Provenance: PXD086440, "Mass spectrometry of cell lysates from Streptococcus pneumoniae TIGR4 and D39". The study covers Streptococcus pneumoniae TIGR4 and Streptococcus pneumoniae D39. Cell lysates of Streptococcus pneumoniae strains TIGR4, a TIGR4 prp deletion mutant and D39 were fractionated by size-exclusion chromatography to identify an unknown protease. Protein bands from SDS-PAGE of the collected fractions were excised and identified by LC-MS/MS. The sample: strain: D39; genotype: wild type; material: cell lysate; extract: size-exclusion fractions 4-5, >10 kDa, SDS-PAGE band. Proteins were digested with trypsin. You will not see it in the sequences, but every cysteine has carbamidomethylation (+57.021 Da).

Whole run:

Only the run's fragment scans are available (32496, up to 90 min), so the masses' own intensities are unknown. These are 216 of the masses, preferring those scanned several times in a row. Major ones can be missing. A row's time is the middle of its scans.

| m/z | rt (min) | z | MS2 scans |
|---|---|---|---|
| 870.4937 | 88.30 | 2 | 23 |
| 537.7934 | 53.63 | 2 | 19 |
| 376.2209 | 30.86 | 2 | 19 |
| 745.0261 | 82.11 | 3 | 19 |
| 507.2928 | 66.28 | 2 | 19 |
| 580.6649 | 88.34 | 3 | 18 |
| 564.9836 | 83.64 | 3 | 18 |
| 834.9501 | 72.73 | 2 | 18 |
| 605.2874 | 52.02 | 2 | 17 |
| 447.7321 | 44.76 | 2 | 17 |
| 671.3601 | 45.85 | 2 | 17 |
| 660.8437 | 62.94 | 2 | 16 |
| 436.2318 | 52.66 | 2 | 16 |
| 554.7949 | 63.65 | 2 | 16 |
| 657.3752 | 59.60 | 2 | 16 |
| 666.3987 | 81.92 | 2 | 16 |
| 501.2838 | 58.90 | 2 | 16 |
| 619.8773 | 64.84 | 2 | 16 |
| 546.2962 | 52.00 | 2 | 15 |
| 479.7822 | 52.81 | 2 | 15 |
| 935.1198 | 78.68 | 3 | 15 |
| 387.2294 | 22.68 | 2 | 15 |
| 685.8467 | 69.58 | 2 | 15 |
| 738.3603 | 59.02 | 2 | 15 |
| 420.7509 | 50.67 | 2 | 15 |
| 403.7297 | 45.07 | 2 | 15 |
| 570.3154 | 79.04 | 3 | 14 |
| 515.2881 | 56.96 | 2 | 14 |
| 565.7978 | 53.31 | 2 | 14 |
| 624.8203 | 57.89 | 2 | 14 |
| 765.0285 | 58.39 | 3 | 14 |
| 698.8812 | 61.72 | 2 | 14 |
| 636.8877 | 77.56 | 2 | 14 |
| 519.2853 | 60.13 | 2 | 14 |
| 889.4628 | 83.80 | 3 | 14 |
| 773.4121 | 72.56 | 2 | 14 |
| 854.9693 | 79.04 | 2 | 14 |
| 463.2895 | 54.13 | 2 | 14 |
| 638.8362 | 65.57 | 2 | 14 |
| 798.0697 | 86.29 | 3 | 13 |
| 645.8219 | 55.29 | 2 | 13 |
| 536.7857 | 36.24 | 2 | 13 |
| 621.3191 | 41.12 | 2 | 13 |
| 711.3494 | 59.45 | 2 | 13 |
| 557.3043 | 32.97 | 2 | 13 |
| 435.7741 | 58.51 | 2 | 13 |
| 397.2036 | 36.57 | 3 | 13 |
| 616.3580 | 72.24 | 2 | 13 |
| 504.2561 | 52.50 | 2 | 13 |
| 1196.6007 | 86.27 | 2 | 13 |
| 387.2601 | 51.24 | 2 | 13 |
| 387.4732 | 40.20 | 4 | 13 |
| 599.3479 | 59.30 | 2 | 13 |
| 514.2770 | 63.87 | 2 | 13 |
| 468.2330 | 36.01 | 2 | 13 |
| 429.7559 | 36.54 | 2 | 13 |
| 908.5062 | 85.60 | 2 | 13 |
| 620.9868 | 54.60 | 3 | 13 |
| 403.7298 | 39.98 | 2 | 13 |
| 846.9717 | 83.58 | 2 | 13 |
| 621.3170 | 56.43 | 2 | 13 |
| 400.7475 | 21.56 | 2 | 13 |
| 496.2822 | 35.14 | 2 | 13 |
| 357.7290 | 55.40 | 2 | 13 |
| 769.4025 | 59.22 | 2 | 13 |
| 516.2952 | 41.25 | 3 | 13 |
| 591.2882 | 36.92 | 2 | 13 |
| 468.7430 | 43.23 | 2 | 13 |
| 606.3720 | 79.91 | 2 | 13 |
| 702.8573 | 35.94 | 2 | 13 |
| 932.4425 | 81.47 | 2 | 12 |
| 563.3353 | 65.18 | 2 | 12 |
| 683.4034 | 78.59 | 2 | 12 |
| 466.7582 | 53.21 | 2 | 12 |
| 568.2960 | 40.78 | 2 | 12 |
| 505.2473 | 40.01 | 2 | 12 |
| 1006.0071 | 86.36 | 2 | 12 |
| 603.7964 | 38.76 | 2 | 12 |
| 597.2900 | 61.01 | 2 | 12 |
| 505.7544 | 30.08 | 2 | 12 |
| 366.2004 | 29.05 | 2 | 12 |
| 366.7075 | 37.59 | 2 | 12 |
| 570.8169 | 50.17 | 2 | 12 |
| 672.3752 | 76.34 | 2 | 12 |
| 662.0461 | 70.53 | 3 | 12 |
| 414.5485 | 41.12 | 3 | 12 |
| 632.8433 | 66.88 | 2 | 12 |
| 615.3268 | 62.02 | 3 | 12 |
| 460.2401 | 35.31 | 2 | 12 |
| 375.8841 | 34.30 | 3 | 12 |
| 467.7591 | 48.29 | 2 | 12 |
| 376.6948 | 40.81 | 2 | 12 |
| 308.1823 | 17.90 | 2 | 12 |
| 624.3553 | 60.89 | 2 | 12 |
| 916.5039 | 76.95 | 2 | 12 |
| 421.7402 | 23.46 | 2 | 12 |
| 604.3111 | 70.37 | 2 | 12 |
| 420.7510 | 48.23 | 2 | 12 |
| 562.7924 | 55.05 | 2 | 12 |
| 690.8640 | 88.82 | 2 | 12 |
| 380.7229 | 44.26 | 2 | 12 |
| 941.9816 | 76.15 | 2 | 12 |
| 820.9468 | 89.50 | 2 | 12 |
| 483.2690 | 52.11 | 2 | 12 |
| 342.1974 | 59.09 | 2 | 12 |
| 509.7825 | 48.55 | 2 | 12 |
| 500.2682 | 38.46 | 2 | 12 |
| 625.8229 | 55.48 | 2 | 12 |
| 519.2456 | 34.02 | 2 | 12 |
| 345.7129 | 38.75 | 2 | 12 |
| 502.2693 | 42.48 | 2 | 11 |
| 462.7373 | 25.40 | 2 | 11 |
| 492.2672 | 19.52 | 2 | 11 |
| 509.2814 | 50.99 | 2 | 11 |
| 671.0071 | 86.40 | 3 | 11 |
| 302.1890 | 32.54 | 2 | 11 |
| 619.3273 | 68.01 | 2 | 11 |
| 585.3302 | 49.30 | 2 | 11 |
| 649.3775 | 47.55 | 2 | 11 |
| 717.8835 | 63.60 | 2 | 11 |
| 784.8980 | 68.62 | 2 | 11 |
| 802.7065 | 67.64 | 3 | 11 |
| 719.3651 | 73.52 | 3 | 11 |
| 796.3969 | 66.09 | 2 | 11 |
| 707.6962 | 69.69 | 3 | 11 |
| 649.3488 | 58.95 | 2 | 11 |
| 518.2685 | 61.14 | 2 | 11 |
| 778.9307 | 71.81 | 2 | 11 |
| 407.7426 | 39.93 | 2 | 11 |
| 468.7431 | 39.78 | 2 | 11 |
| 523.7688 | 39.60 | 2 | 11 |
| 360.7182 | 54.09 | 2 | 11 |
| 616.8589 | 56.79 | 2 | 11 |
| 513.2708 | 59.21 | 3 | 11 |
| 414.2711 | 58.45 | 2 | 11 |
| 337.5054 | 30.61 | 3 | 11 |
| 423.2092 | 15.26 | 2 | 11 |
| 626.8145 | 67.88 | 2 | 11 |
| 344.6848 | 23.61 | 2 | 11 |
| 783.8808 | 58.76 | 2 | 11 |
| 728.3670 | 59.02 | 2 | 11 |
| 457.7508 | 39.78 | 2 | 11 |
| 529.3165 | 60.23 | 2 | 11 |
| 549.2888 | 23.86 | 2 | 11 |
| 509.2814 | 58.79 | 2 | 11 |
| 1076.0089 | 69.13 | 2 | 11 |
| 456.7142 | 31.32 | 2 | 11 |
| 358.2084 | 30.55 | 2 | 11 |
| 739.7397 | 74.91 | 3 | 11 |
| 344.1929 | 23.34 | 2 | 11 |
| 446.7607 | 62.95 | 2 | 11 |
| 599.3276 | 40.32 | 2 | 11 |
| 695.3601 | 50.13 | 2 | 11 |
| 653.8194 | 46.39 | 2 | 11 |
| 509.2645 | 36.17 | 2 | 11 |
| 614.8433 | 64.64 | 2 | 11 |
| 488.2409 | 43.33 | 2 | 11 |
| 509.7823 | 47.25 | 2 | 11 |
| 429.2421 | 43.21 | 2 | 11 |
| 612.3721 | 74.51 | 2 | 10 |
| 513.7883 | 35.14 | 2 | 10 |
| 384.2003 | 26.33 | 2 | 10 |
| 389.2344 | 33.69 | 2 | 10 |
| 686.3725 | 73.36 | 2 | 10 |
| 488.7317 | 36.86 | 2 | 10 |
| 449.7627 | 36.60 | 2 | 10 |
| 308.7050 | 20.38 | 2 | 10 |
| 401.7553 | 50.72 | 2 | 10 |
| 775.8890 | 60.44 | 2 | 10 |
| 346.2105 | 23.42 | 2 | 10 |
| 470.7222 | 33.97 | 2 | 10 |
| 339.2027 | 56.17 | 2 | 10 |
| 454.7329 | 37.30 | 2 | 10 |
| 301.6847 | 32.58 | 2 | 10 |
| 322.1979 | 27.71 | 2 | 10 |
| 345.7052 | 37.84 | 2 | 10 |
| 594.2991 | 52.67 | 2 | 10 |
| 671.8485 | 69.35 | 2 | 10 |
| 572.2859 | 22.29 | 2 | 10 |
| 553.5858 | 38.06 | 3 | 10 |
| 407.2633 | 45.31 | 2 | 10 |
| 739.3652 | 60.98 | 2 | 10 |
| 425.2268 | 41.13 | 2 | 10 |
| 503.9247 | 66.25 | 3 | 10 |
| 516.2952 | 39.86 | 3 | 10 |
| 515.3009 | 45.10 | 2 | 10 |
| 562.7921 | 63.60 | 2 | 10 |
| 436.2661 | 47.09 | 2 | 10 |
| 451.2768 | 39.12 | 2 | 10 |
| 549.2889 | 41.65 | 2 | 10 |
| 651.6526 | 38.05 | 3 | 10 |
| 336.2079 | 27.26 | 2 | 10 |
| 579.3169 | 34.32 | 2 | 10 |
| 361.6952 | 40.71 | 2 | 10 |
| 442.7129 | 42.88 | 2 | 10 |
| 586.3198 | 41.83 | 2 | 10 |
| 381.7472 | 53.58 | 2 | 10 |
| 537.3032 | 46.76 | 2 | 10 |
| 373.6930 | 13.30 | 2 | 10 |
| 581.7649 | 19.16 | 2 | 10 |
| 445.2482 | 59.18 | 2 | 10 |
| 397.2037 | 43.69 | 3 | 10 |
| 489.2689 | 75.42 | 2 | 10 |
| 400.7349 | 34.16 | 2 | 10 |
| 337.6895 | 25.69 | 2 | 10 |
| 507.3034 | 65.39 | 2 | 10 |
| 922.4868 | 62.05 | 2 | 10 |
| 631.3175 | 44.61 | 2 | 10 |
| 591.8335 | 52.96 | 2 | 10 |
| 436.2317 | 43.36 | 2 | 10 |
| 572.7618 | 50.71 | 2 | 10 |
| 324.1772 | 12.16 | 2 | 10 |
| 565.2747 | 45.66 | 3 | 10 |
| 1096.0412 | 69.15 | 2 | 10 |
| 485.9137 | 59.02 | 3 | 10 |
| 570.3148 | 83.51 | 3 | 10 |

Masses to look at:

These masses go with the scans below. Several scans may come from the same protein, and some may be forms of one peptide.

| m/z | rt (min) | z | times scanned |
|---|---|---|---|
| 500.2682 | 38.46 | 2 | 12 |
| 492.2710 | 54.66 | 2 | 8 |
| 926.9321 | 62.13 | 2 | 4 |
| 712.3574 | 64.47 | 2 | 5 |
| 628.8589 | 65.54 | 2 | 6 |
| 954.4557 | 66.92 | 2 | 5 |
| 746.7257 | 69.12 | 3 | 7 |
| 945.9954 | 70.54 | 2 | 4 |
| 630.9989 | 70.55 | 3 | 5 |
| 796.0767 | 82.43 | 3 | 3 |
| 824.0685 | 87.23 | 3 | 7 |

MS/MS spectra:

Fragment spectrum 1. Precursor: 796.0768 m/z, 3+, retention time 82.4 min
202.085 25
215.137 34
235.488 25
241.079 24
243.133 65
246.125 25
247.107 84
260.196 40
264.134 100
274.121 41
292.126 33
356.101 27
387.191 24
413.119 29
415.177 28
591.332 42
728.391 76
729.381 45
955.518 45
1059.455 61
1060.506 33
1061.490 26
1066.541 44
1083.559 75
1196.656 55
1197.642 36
Fragment matches: 260.196 = y2 +IK; 591.332 = y5 +TTE; 728.391 = y6 +H; 955.518 = y8 +NI; 1196.656 = y10 +LQ; 292.126 = b2 +QY; 1066.541 = y9-NH3; 274.121 = b2-H2O; 1059.455 = b9-H2O; 264.134 = a2; 215.137 = internal LE-CO; 243.133 = internal LE; 415.177 = internal EDGI
Proposed sequence: QYLEEDGIELLQNIHTTEIK (prob. 0.90)
From: a variant or close relative of Oxidoreductase, pyridine nucleotide-disulfide, class I (SP_1588, A0A0H2UQW7)

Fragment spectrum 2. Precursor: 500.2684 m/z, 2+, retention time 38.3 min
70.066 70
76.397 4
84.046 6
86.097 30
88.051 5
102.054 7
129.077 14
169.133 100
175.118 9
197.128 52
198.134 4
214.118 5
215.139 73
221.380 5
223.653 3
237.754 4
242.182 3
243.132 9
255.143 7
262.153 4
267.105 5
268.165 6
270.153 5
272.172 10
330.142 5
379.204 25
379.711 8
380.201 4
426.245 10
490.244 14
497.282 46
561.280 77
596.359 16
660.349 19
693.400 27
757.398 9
Fragment matches: 175.118 = y1 +R; 272.172 = y2 +P; 490.244 = y4 +AM[+15.9949]; 561.280 = y5 +A; 660.349 = y6 +V; 757.398 = y7 +P; 379.204 = y7++; 243.132 = b2 +EI; 255.143 = y2-NH3; 426.245 = y4-CH4SO; 497.282 = y5-CH4SO; 693.400 = y7-CH4SO; 102.054 = a1; 215.139 = a2; 169.133 = internal PV-CO; 197.128 = internal PV; 268.165 = internal PVA; 70.066 = P immonium; 84.046 = E-H2O immonium; 86.097 = L/I immonium; 198.134 = internal PV iso1
Proposed sequence: EIPVAAM[+15.9949]PR (prob. 0.90) or EIPVSAMPR (prob. 0.05)
Different peptides fit this precursor.
From: Oxidoreductase, pyridine nucleotide-disulfide, class I (SP_1588, A0A0H2UQW7)

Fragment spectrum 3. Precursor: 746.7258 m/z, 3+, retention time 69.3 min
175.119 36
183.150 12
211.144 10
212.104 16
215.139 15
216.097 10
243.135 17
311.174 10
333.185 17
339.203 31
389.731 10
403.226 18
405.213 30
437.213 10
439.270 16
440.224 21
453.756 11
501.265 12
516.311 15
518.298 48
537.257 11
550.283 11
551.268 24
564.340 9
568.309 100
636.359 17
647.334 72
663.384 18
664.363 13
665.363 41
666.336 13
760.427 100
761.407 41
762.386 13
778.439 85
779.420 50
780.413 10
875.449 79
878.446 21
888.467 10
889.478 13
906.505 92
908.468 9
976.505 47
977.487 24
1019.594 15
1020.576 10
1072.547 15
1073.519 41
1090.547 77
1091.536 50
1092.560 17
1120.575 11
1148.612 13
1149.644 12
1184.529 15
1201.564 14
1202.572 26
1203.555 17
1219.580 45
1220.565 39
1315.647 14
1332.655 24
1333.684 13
Fragment matches: 175.119 = y1 +R; 405.213 = y3 +TE; 518.298 = y4 +L; 647.334 = y5 +E; 760.427 = y6 +I; 875.449 = y7 +D; 976.505 = y8 +T; 1090.547 = y9 +N; 1219.580 = y10 +E; 1332.655 = y11 +L; 439.270 = b4; 568.309 = b5 +E; 665.363 = b6 +P; 333.185 = b6++; 778.439 = b7 +L; 389.731 = b7++; 906.505 = b8 +Q; 453.756 = b8++; 1019.594 = b9 +L; 1148.612 = b10 +E; 501.265 = y4-NH3; 1072.547 = y9-H2O; 1073.519 = y9-NH3; 537.257 = y9-NH3++; 1201.564 = y10-H2O; 1202.572 = y10-NH3; 1315.647 = y11-NH3; 761.407 = b7-NH3; 889.478 = b8-NH3; 908.468 = b16-H2O++; 183.150 = internal PL-CO; 211.144 = internal PL; 212.104 = internal PN; 215.139 = internal LT; 216.097 = internal NT; 243.135 = internal LE; 311.174 = internal PNV; 339.203 = internal PLQ
Proposed sequence: KPNVEPLQLENTDIELTER (prob. 0.99)
From: Oxidoreductase, pyridine nucleotide-disulfide, class I (SP_1588, A0A0H2UQW7)

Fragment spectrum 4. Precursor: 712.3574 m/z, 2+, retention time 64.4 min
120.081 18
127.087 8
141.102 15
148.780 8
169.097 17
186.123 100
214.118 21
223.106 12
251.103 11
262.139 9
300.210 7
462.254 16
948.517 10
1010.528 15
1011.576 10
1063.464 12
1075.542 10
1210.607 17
Fragment matches: 262.139 = y2 +DK; 462.254 = y4 +SL; 948.517 = y9; 1210.607 = y11 +FD; 214.118 = b2 +NV; 186.123 = a2; 120.081 = F immonium
Proposed sequence: NVFDSTGIQSLDK (prob. 0.90)
From: a variant or close relative of Oxidoreductase, pyridine nucleotide-disulfide, class I (SP_1588, A0A0H2UQW7)

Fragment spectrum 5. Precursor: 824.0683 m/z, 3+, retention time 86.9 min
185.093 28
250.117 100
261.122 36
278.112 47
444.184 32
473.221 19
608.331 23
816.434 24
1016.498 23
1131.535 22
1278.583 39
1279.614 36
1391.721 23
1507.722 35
Fragment matches: 608.331 = y5; 816.434 = y7 +AH; 1016.498 = y9 +AE; 1131.535 = y10 +D; 1278.583 = y11 +F; 1391.721 = y12 +I; 278.112 = b2 +NY; 1507.722 = b15-H2O; 250.117 = a2
Proposed sequence: NYTTVAGTGVDIFDAEAHFLSNK (prob. 0.90)
From: a variant or close relative of Oxidoreductase, pyridine nucleotide-disulfide, class I (SP_1588, A0A0H2UQW7)

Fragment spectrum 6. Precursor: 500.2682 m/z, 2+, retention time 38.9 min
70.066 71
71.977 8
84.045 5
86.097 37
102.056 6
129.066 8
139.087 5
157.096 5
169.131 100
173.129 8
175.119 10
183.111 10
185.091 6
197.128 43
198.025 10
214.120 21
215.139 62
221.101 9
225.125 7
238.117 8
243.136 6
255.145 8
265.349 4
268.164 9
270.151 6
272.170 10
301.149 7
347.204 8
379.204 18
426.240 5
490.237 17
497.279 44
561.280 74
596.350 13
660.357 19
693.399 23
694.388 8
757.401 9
Same precursor as scan 2. The peaks in common include that scan's b2, y1, y2, y4, y5, y6, y7 and y7++.
Fragment matches: 175.119 = y1 +R; 272.170 = y2 +P; 490.237 = y4 +AM[+15.9949]; 561.280 = y5 +A; 660.357 = y6 +V; 757.401 = y7 +P; 379.204 = y7++; 243.136 = b2 +EI; 255.145 = y2-NH3; 497.279 = y5-CH4SO; 596.350 = y6-CH4SO; 693.399 = y7-CH4SO; 347.204 = y7-CH4SO++; 225.125 = b2-H2O; 102.056 = a1; 215.139 = a2; 197.128 = internal PV; 268.164 = internal PVA; 70.066 = P immonium; 84.045 = E-H2O immonium; 86.097 = L/I immonium
Proposed sequence: EIPVAAM[+15.9949]PR (prob. 0.85) or EIPVSAMPR (prob. 0.15)
Different peptides fit this precursor.
From: Oxidoreductase, pyridine nucleotide-disulfide, class I (SP_1588, A0A0H2UQW7)

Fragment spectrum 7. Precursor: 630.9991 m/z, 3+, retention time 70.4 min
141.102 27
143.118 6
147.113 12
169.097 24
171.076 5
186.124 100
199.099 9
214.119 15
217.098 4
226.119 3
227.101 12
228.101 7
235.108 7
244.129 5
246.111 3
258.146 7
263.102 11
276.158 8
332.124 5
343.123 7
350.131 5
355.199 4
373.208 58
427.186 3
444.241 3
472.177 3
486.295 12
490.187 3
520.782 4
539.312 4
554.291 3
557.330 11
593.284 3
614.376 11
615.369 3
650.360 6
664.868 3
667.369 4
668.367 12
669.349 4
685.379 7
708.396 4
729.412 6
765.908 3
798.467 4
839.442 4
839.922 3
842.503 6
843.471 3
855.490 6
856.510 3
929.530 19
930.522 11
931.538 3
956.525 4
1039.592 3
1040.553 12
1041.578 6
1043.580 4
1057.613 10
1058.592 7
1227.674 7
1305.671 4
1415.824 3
Relative to scan 4, the neutral mass is about 467.28 Da heavier. Recurring here: that scan's b2. Moved by the same mass: that scan's y2 to 729.412 (y6 here), y4 to 929.530 (y8 here).
Fragment matches: 147.113 = y1 +K; 276.158 = y2 +E; 373.208 = y3 +P; 486.295 = y4 +L; 614.376 = y5 +K; 729.412 = y6 +D; 842.503 = y7 +L; 929.530 = y8 +S; 1227.674 = y11 +GIQ; 664.868 = y12++ +T; 708.396 = y13++ +S; 765.908 = y14++ +D; 839.442 = y15++ +F; 214.119 = b2 +NV; 258.146 = y2-H2O; 355.199 = y3-H2O; 1039.592 = y9-H2O; 1040.553 = y9-NH3; 520.782 = y9-NH3++; 186.124 = a2; 228.101 = internal STG-H2O; 235.108 = internal FD-CO; 244.129 = internal DK; 246.111 = internal STG; 263.102 = internal FD
Proposed sequence: NVFDSTGIQSLDKLPEK (prob. 0.99)
From: a variant or close relative of Oxidoreductase, pyridine nucleotide-disulfide, class I (SP_1588, A0A0H2UQW7)

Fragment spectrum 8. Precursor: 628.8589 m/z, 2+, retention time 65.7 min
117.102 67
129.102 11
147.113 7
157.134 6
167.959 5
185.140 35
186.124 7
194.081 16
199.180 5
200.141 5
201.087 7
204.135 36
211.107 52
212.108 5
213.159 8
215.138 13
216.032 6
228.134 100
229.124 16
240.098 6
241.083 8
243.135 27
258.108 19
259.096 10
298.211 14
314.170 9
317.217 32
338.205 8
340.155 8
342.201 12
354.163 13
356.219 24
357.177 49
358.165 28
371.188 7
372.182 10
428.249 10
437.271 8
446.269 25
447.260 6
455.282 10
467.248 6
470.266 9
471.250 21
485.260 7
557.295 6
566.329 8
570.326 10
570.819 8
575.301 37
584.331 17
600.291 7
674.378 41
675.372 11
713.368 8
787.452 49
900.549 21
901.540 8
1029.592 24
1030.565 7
Fragment matches: 147.113 = y1 +K; 204.135 = y2 +G; 317.217 = y3 +L; 446.269 = y4 +E; 575.301 = y5 +E; 674.378 = y6 +V; 787.452 = y7 +I; 900.549 = y8 +I; 1029.592 = y9 +E; 228.134 = b2 +VQ; 357.177 = b3 +E; 470.266 = b4 +I; 129.102 = y1-H2O; 186.124 = y2-H2O; 428.249 = y4-H2O; 557.295 = y5-H2O; 570.326 = y10-H2O++; 570.819 = y10-NH3++; 211.107 = b2-NH3; 340.155 = b3-NH3; 566.329 = b5-NH3; 200.141 = a2; 213.159 = internal IV; 215.138 = internal EI-CO; 240.098 = internal QE-H2O; 243.135 = internal EI; 258.108 = internal QE; 338.205 = internal EII-H2O; 342.201 = internal IVE; 356.219 = internal EII
Proposed sequence: VQEIIVEELGK (prob. 0.99)
From: Acyl carrier protein (acpP, P0A2W0)

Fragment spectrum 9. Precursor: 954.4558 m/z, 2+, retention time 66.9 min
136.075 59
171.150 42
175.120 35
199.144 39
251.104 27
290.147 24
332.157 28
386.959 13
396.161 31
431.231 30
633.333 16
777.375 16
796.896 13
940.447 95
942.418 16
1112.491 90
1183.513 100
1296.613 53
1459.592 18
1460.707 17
Fragment matches: 175.120 = y1 +R; 290.147 = y2 +D; 633.333 = y5 +TLE; 940.447 = y8 +GSY; 1112.491 = y10 +GD; 1183.513 = y11 +A; 1296.613 = y12 +L; 199.144 = b2 +VV; 431.231 = b4-H2O; 171.150 = a2; 251.104 = internal YS; 136.075 = Y immonium
Proposed sequence: VVYSYLAGDGSYTLEDR (prob. 0.99)
From: Oxidoreductase, pyridine nucleotide-disulfide, class I (SP_1588, A0A0H2UQW7)

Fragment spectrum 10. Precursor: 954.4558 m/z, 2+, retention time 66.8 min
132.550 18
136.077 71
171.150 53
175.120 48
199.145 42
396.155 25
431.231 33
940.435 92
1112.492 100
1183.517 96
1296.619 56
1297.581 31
The same precursor as scan 9 and at about the same time. The peaks in common include scan 9's b2, y1, y8, y10, y11 and y12.
Fragment matches: 175.120 = y1 +R; 940.435 = y8; 1112.492 = y10 +GD; 1183.517 = y11 +A; 1296.619 = y12 +L; 199.145 = b2 +VV; 431.231 = b4-H2O; 171.150 = a2; 136.077 = Y immonium
Proposed sequence: VVYSYLAGDGSYTLEDR (prob. 0.90)
From: Oxidoreductase, pyridine nucleotide-disulfide, class I (SP_1588, A0A0H2UQW7)

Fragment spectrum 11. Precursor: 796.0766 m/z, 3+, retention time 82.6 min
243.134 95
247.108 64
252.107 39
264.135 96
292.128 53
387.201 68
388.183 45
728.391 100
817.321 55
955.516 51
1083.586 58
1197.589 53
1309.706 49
Same precursor as scan 1 and at about the same time. Shared peaks include scan 1's b2, y6 and y8.
Fragment matches: 728.391 = y6; 955.516 = y8 +NI; 1083.586 = y9 +Q; 292.128 = b2 +QY; 387.201 = b3-H2O; 388.183 = b3-NH3; 817.321 = b7-H2O; 264.135 = a2; 243.134 = internal LE
Proposed sequence: QYLEEDGIELLQNIHTTEIK (prob. 0.60)
From: a variant or close relative of Oxidoreductase, pyridine nucleotide-disulfide, class I (SP_1588, A0A0H2UQW7), if the peptide is right

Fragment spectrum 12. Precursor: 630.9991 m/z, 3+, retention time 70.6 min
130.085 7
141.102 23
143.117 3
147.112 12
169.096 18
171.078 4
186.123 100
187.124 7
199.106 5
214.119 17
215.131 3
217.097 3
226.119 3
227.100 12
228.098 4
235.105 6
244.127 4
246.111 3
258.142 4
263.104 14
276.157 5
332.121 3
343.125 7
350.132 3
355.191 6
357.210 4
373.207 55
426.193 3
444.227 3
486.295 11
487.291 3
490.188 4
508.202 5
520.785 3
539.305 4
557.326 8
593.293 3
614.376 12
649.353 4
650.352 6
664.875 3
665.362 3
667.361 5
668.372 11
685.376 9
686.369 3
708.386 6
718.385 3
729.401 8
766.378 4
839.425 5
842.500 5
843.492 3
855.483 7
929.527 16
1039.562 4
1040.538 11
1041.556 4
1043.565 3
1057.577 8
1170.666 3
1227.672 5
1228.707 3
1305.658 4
The same precursor as scan 7 and at about the same time. Recurring here: that scan's y5, y6, y7, y8, y11, y12++, y13++ and y15++.
Fragment matches: 147.112 = y1 +K; 276.157 = y2 +E; 373.207 = y3 +P; 486.295 = y4 +L; 614.376 = y5 +K; 729.401 = y6 +D; 842.500 = y7 +L; 929.527 = y8 +S; 1057.577 = y9 +Q; 1170.666 = y10 +I; 1227.672 = y11 +G; 664.875 = y12++ +T; 708.386 = y13++ +S; 839.425 = y15++ +FD; 214.119 = b2 +NV; 130.085 = y1-NH3; 258.142 = y2-H2O; 355.191 = y3-H2O; 1039.562 = y9-H2O; 520.785 = y9-NH3++; 186.123 = a2; 199.106 = internal PE-CO; 227.100 = internal PE; 235.105 = internal FD-CO; 244.127 = internal DK; 263.104 = internal FD; 332.121 = internal FDS-H2O; 350.132 = internal FDS; 357.210 = internal LDK; 187.124 = a2 iso1
Proposed sequence: NVFDSTGIQSLDKLPEK (prob. 0.99)
From: a variant or close relative of Oxidoreductase, pyridine nucleotide-disulfide, class I (SP_1588, A0A0H2UQW7)

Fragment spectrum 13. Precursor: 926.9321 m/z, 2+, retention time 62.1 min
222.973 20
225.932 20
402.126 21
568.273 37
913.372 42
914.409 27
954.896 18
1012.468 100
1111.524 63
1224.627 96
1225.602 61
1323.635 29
Fragment matches: 568.273 = y4; 913.372 = y7 +TED; 1012.468 = y8 +V; 1111.524 = y9 +V; 1224.627 = y10 +L; 402.126 = b4
Proposed sequence: NDGDQVLVVTEDETYR (prob. 0.90)
From: Oxidoreductase, pyridine nucleotide-disulfide, class I (SP_1588, A0A0H2UQW7)

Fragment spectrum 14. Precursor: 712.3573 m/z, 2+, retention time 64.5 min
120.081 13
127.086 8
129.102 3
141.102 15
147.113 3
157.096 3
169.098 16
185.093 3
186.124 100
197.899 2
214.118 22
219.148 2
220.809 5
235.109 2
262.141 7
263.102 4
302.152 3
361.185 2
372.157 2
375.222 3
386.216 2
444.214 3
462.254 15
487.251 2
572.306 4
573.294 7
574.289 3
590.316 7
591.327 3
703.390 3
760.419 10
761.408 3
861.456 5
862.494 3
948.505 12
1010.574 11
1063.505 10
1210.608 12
Same precursor as scan 4 and at about the same time. The peaks in common include that scan's b2, y2, y4, y9 and y11.
Fragment matches: 147.113 = y1 +K; 262.141 = y2 +D; 375.222 = y3 +L; 462.254 = y4 +S; 590.316 = y5 +Q; 703.390 = y6 +I; 760.419 = y7 +G; 861.456 = y8 +T; 948.505 = y9 +S; 1063.505 = y10 +D; 1210.608 = y11 +F; 214.118 = b2 +NV; 361.185 = b3 +F; 129.102 = y1-H2O; 572.306 = y5-H2O; 573.294 = y5-NH3; 186.124 = a2; 235.109 = internal FD-CO; 263.102 = internal FD; 120.081 = F immonium
Proposed sequence: NVFDSTGIQSLDK (prob. 0.99)
From: a variant or close relative of Oxidoreductase, pyridine nucleotide-disulfide, class I (SP_1588, A0A0H2UQW7)

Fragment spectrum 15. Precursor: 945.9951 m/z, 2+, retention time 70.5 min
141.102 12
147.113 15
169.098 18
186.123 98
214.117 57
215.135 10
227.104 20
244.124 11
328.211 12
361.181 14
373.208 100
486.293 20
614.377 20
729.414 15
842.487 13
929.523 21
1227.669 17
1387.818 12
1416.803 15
Same neutral mass as scan 7, in a different charge state and at about the same time. Shared peaks include scan 7's y1, y3, y4, y5, y6, y7, y8 and y11.
Fragment matches: 147.113 = y1 +K; 373.208 = y3 +PE; 486.293 = y4 +L; 614.377 = y5 +K; 729.414 = y6 +D; 842.487 = y7 +L; 929.523 = y8 +S; 1227.669 = y11 +GIQ; 214.117 = b2 +NV; 361.181 = b3 +F; 186.123 = a2
Proposed sequence: NVFDSTGIQSLDKLPEK (prob. 0.99)
From: a variant or close relative of Oxidoreductase, pyridine nucleotide-disulfide, class I (SP_1588, A0A0H2UQW7)

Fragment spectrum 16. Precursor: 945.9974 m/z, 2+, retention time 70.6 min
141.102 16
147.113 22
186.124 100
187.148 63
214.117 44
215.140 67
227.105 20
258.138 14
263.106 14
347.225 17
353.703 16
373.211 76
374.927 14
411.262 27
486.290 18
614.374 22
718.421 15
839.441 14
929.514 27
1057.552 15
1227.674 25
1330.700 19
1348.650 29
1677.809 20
Same precursor as scan 15 and at about the same time. Recurring here: that scan's b2, y1, y3, y4, y8 and y11.
Fragment matches: 147.113 = y1 +K; 373.211 = y3 +PE; 486.290 = y4 +L; 929.514 = y8; 1227.674 = y11 +GIQ; 839.441 = y15++; 214.117 = b2 +NV; 186.124 = a2
Proposed sequence: NVFDSTGIQSLDKLPEK (prob. 0.90)
From: a variant or close relative of Oxidoreductase, pyridine nucleotide-disulfide, class I (SP_1588, A0A0H2UQW7)

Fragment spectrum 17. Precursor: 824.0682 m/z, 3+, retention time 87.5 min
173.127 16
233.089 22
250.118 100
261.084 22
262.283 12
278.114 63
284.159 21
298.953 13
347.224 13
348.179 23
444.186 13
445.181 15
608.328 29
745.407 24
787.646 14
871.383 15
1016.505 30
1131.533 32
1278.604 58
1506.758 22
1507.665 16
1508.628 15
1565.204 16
The same precursor as scan 5. The peaks in common include that scan's b2, y5, y9, y10 and y11.
Fragment matches: 608.328 = y5; 745.407 = y6 +H; 1016.505 = y9 +AEA; 1131.533 = y10 +D; 1278.604 = y11 +F; 278.114 = b2 +NY; 261.084 = b2-NH3; 250.118 = a2
Proposed sequence: NYTTVAGTGVDIFDAEAHFLSNK (prob. 0.60)
From: a variant or close relative of Oxidoreductase, pyridine nucleotide-disulfide, class I (SP_1588, A0A0H2UQW7), if the peptide is right

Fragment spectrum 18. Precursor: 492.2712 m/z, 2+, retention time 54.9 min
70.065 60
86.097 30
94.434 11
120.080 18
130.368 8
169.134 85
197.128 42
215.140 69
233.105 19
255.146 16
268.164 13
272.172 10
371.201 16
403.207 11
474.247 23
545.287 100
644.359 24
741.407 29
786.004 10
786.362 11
Relative to scan 6, this peptide measures about 15.99 Da lighter. The peaks in common include that scan's y2. Moved by the same mass, divided by the ion's charge: scan 6's y4 to 474.247, y5 to 545.287, y6 to 644.359, y7 to 741.407, y7++ to 371.201.
Fragment matches: 272.172 = y2 +PR; 403.207 = y3 +M; 474.247 = y4 +A; 545.287 = y5 +A; 644.359 = y6 +V; 741.407 = y7 +P; 371.201 = y7++; 255.146 = y2-NH3; 215.140 = a2; 169.134 = internal PV-CO; 197.128 = internal PV; 268.164 = internal PVA; 70.065 = P immonium; 86.097 = L/I immonium
Proposed sequence: EIPVAAMPR (prob. 0.99)
From: Oxidoreductase, pyridine nucleotide-disulfide, class I (SP_1588, A0A0H2UQW7)

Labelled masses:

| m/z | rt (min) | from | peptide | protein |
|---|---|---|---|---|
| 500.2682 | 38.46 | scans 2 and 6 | EIPVAAM[+15.9949]PR | Oxidoreductase, pyridine nucleotide-disulfide, class I (A0A0H2UQW7) |
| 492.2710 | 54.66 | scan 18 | EIPVAAMPR | Oxidoreductase, pyridine nucleotide-disulfide, class I (A0A0H2UQW7) |
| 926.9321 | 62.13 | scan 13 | NDGDQVLVVTEDETYR | Oxidoreductase, pyridine nucleotide-disulfide, class I (A0A0H2UQW7) |
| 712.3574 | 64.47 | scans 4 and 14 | NVFDSTGIQSLDK | a variant or close relative of Oxidoreductase, pyridine nucleotide-disulfide, class I (A0A0H2UQW7) |
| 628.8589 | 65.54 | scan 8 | VQEIIVEELGK | acpP |
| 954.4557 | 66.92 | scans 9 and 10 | VVYSYLAGDGSYTLEDR | Oxidoreductase, pyridine nucleotide-disulfide, class I (A0A0H2UQW7) |
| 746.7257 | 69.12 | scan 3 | KPNVEPLQLENTDIELTER | Oxidoreductase, pyridine nucleotide-disulfide, class I (A0A0H2UQW7) |
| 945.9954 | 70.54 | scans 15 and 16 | NVFDSTGIQSLDKLPEK | a variant or close relative of Oxidoreductase, pyridine nucleotide-disulfide, class I (A0A0H2UQW7) |
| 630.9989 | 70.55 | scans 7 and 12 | NVFDSTGIQSLDKLPEK | a variant or close relative of Oxidoreductase, pyridine nucleotide-disulfide, class I (A0A0H2UQW7) |
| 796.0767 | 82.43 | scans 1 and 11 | QYLEEDGIELLQNIHTTEIK | a variant or close relative of Oxidoreductase, pyridine nucleotide-disulfide, class I (A0A0H2UQW7) |
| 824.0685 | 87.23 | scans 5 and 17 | NYTTVAGTGVDIFDAEAHFLSNK | a variant or close relative of Oxidoreductase, pyridine nucleotide-disulfide, class I (A0A0H2UQW7) |

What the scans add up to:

- Scans 1, 2, 3, 4, 5, 6, 7, 9, 10, 12, 13, 14, 15, 16 and 18: 8 peptides of Oxidoreductase, pyridine nucleotide-disulfide, class I (SP_1588, A0A0H2UQW7) or of its close relatives. Scans 11 and 17 may belong here too.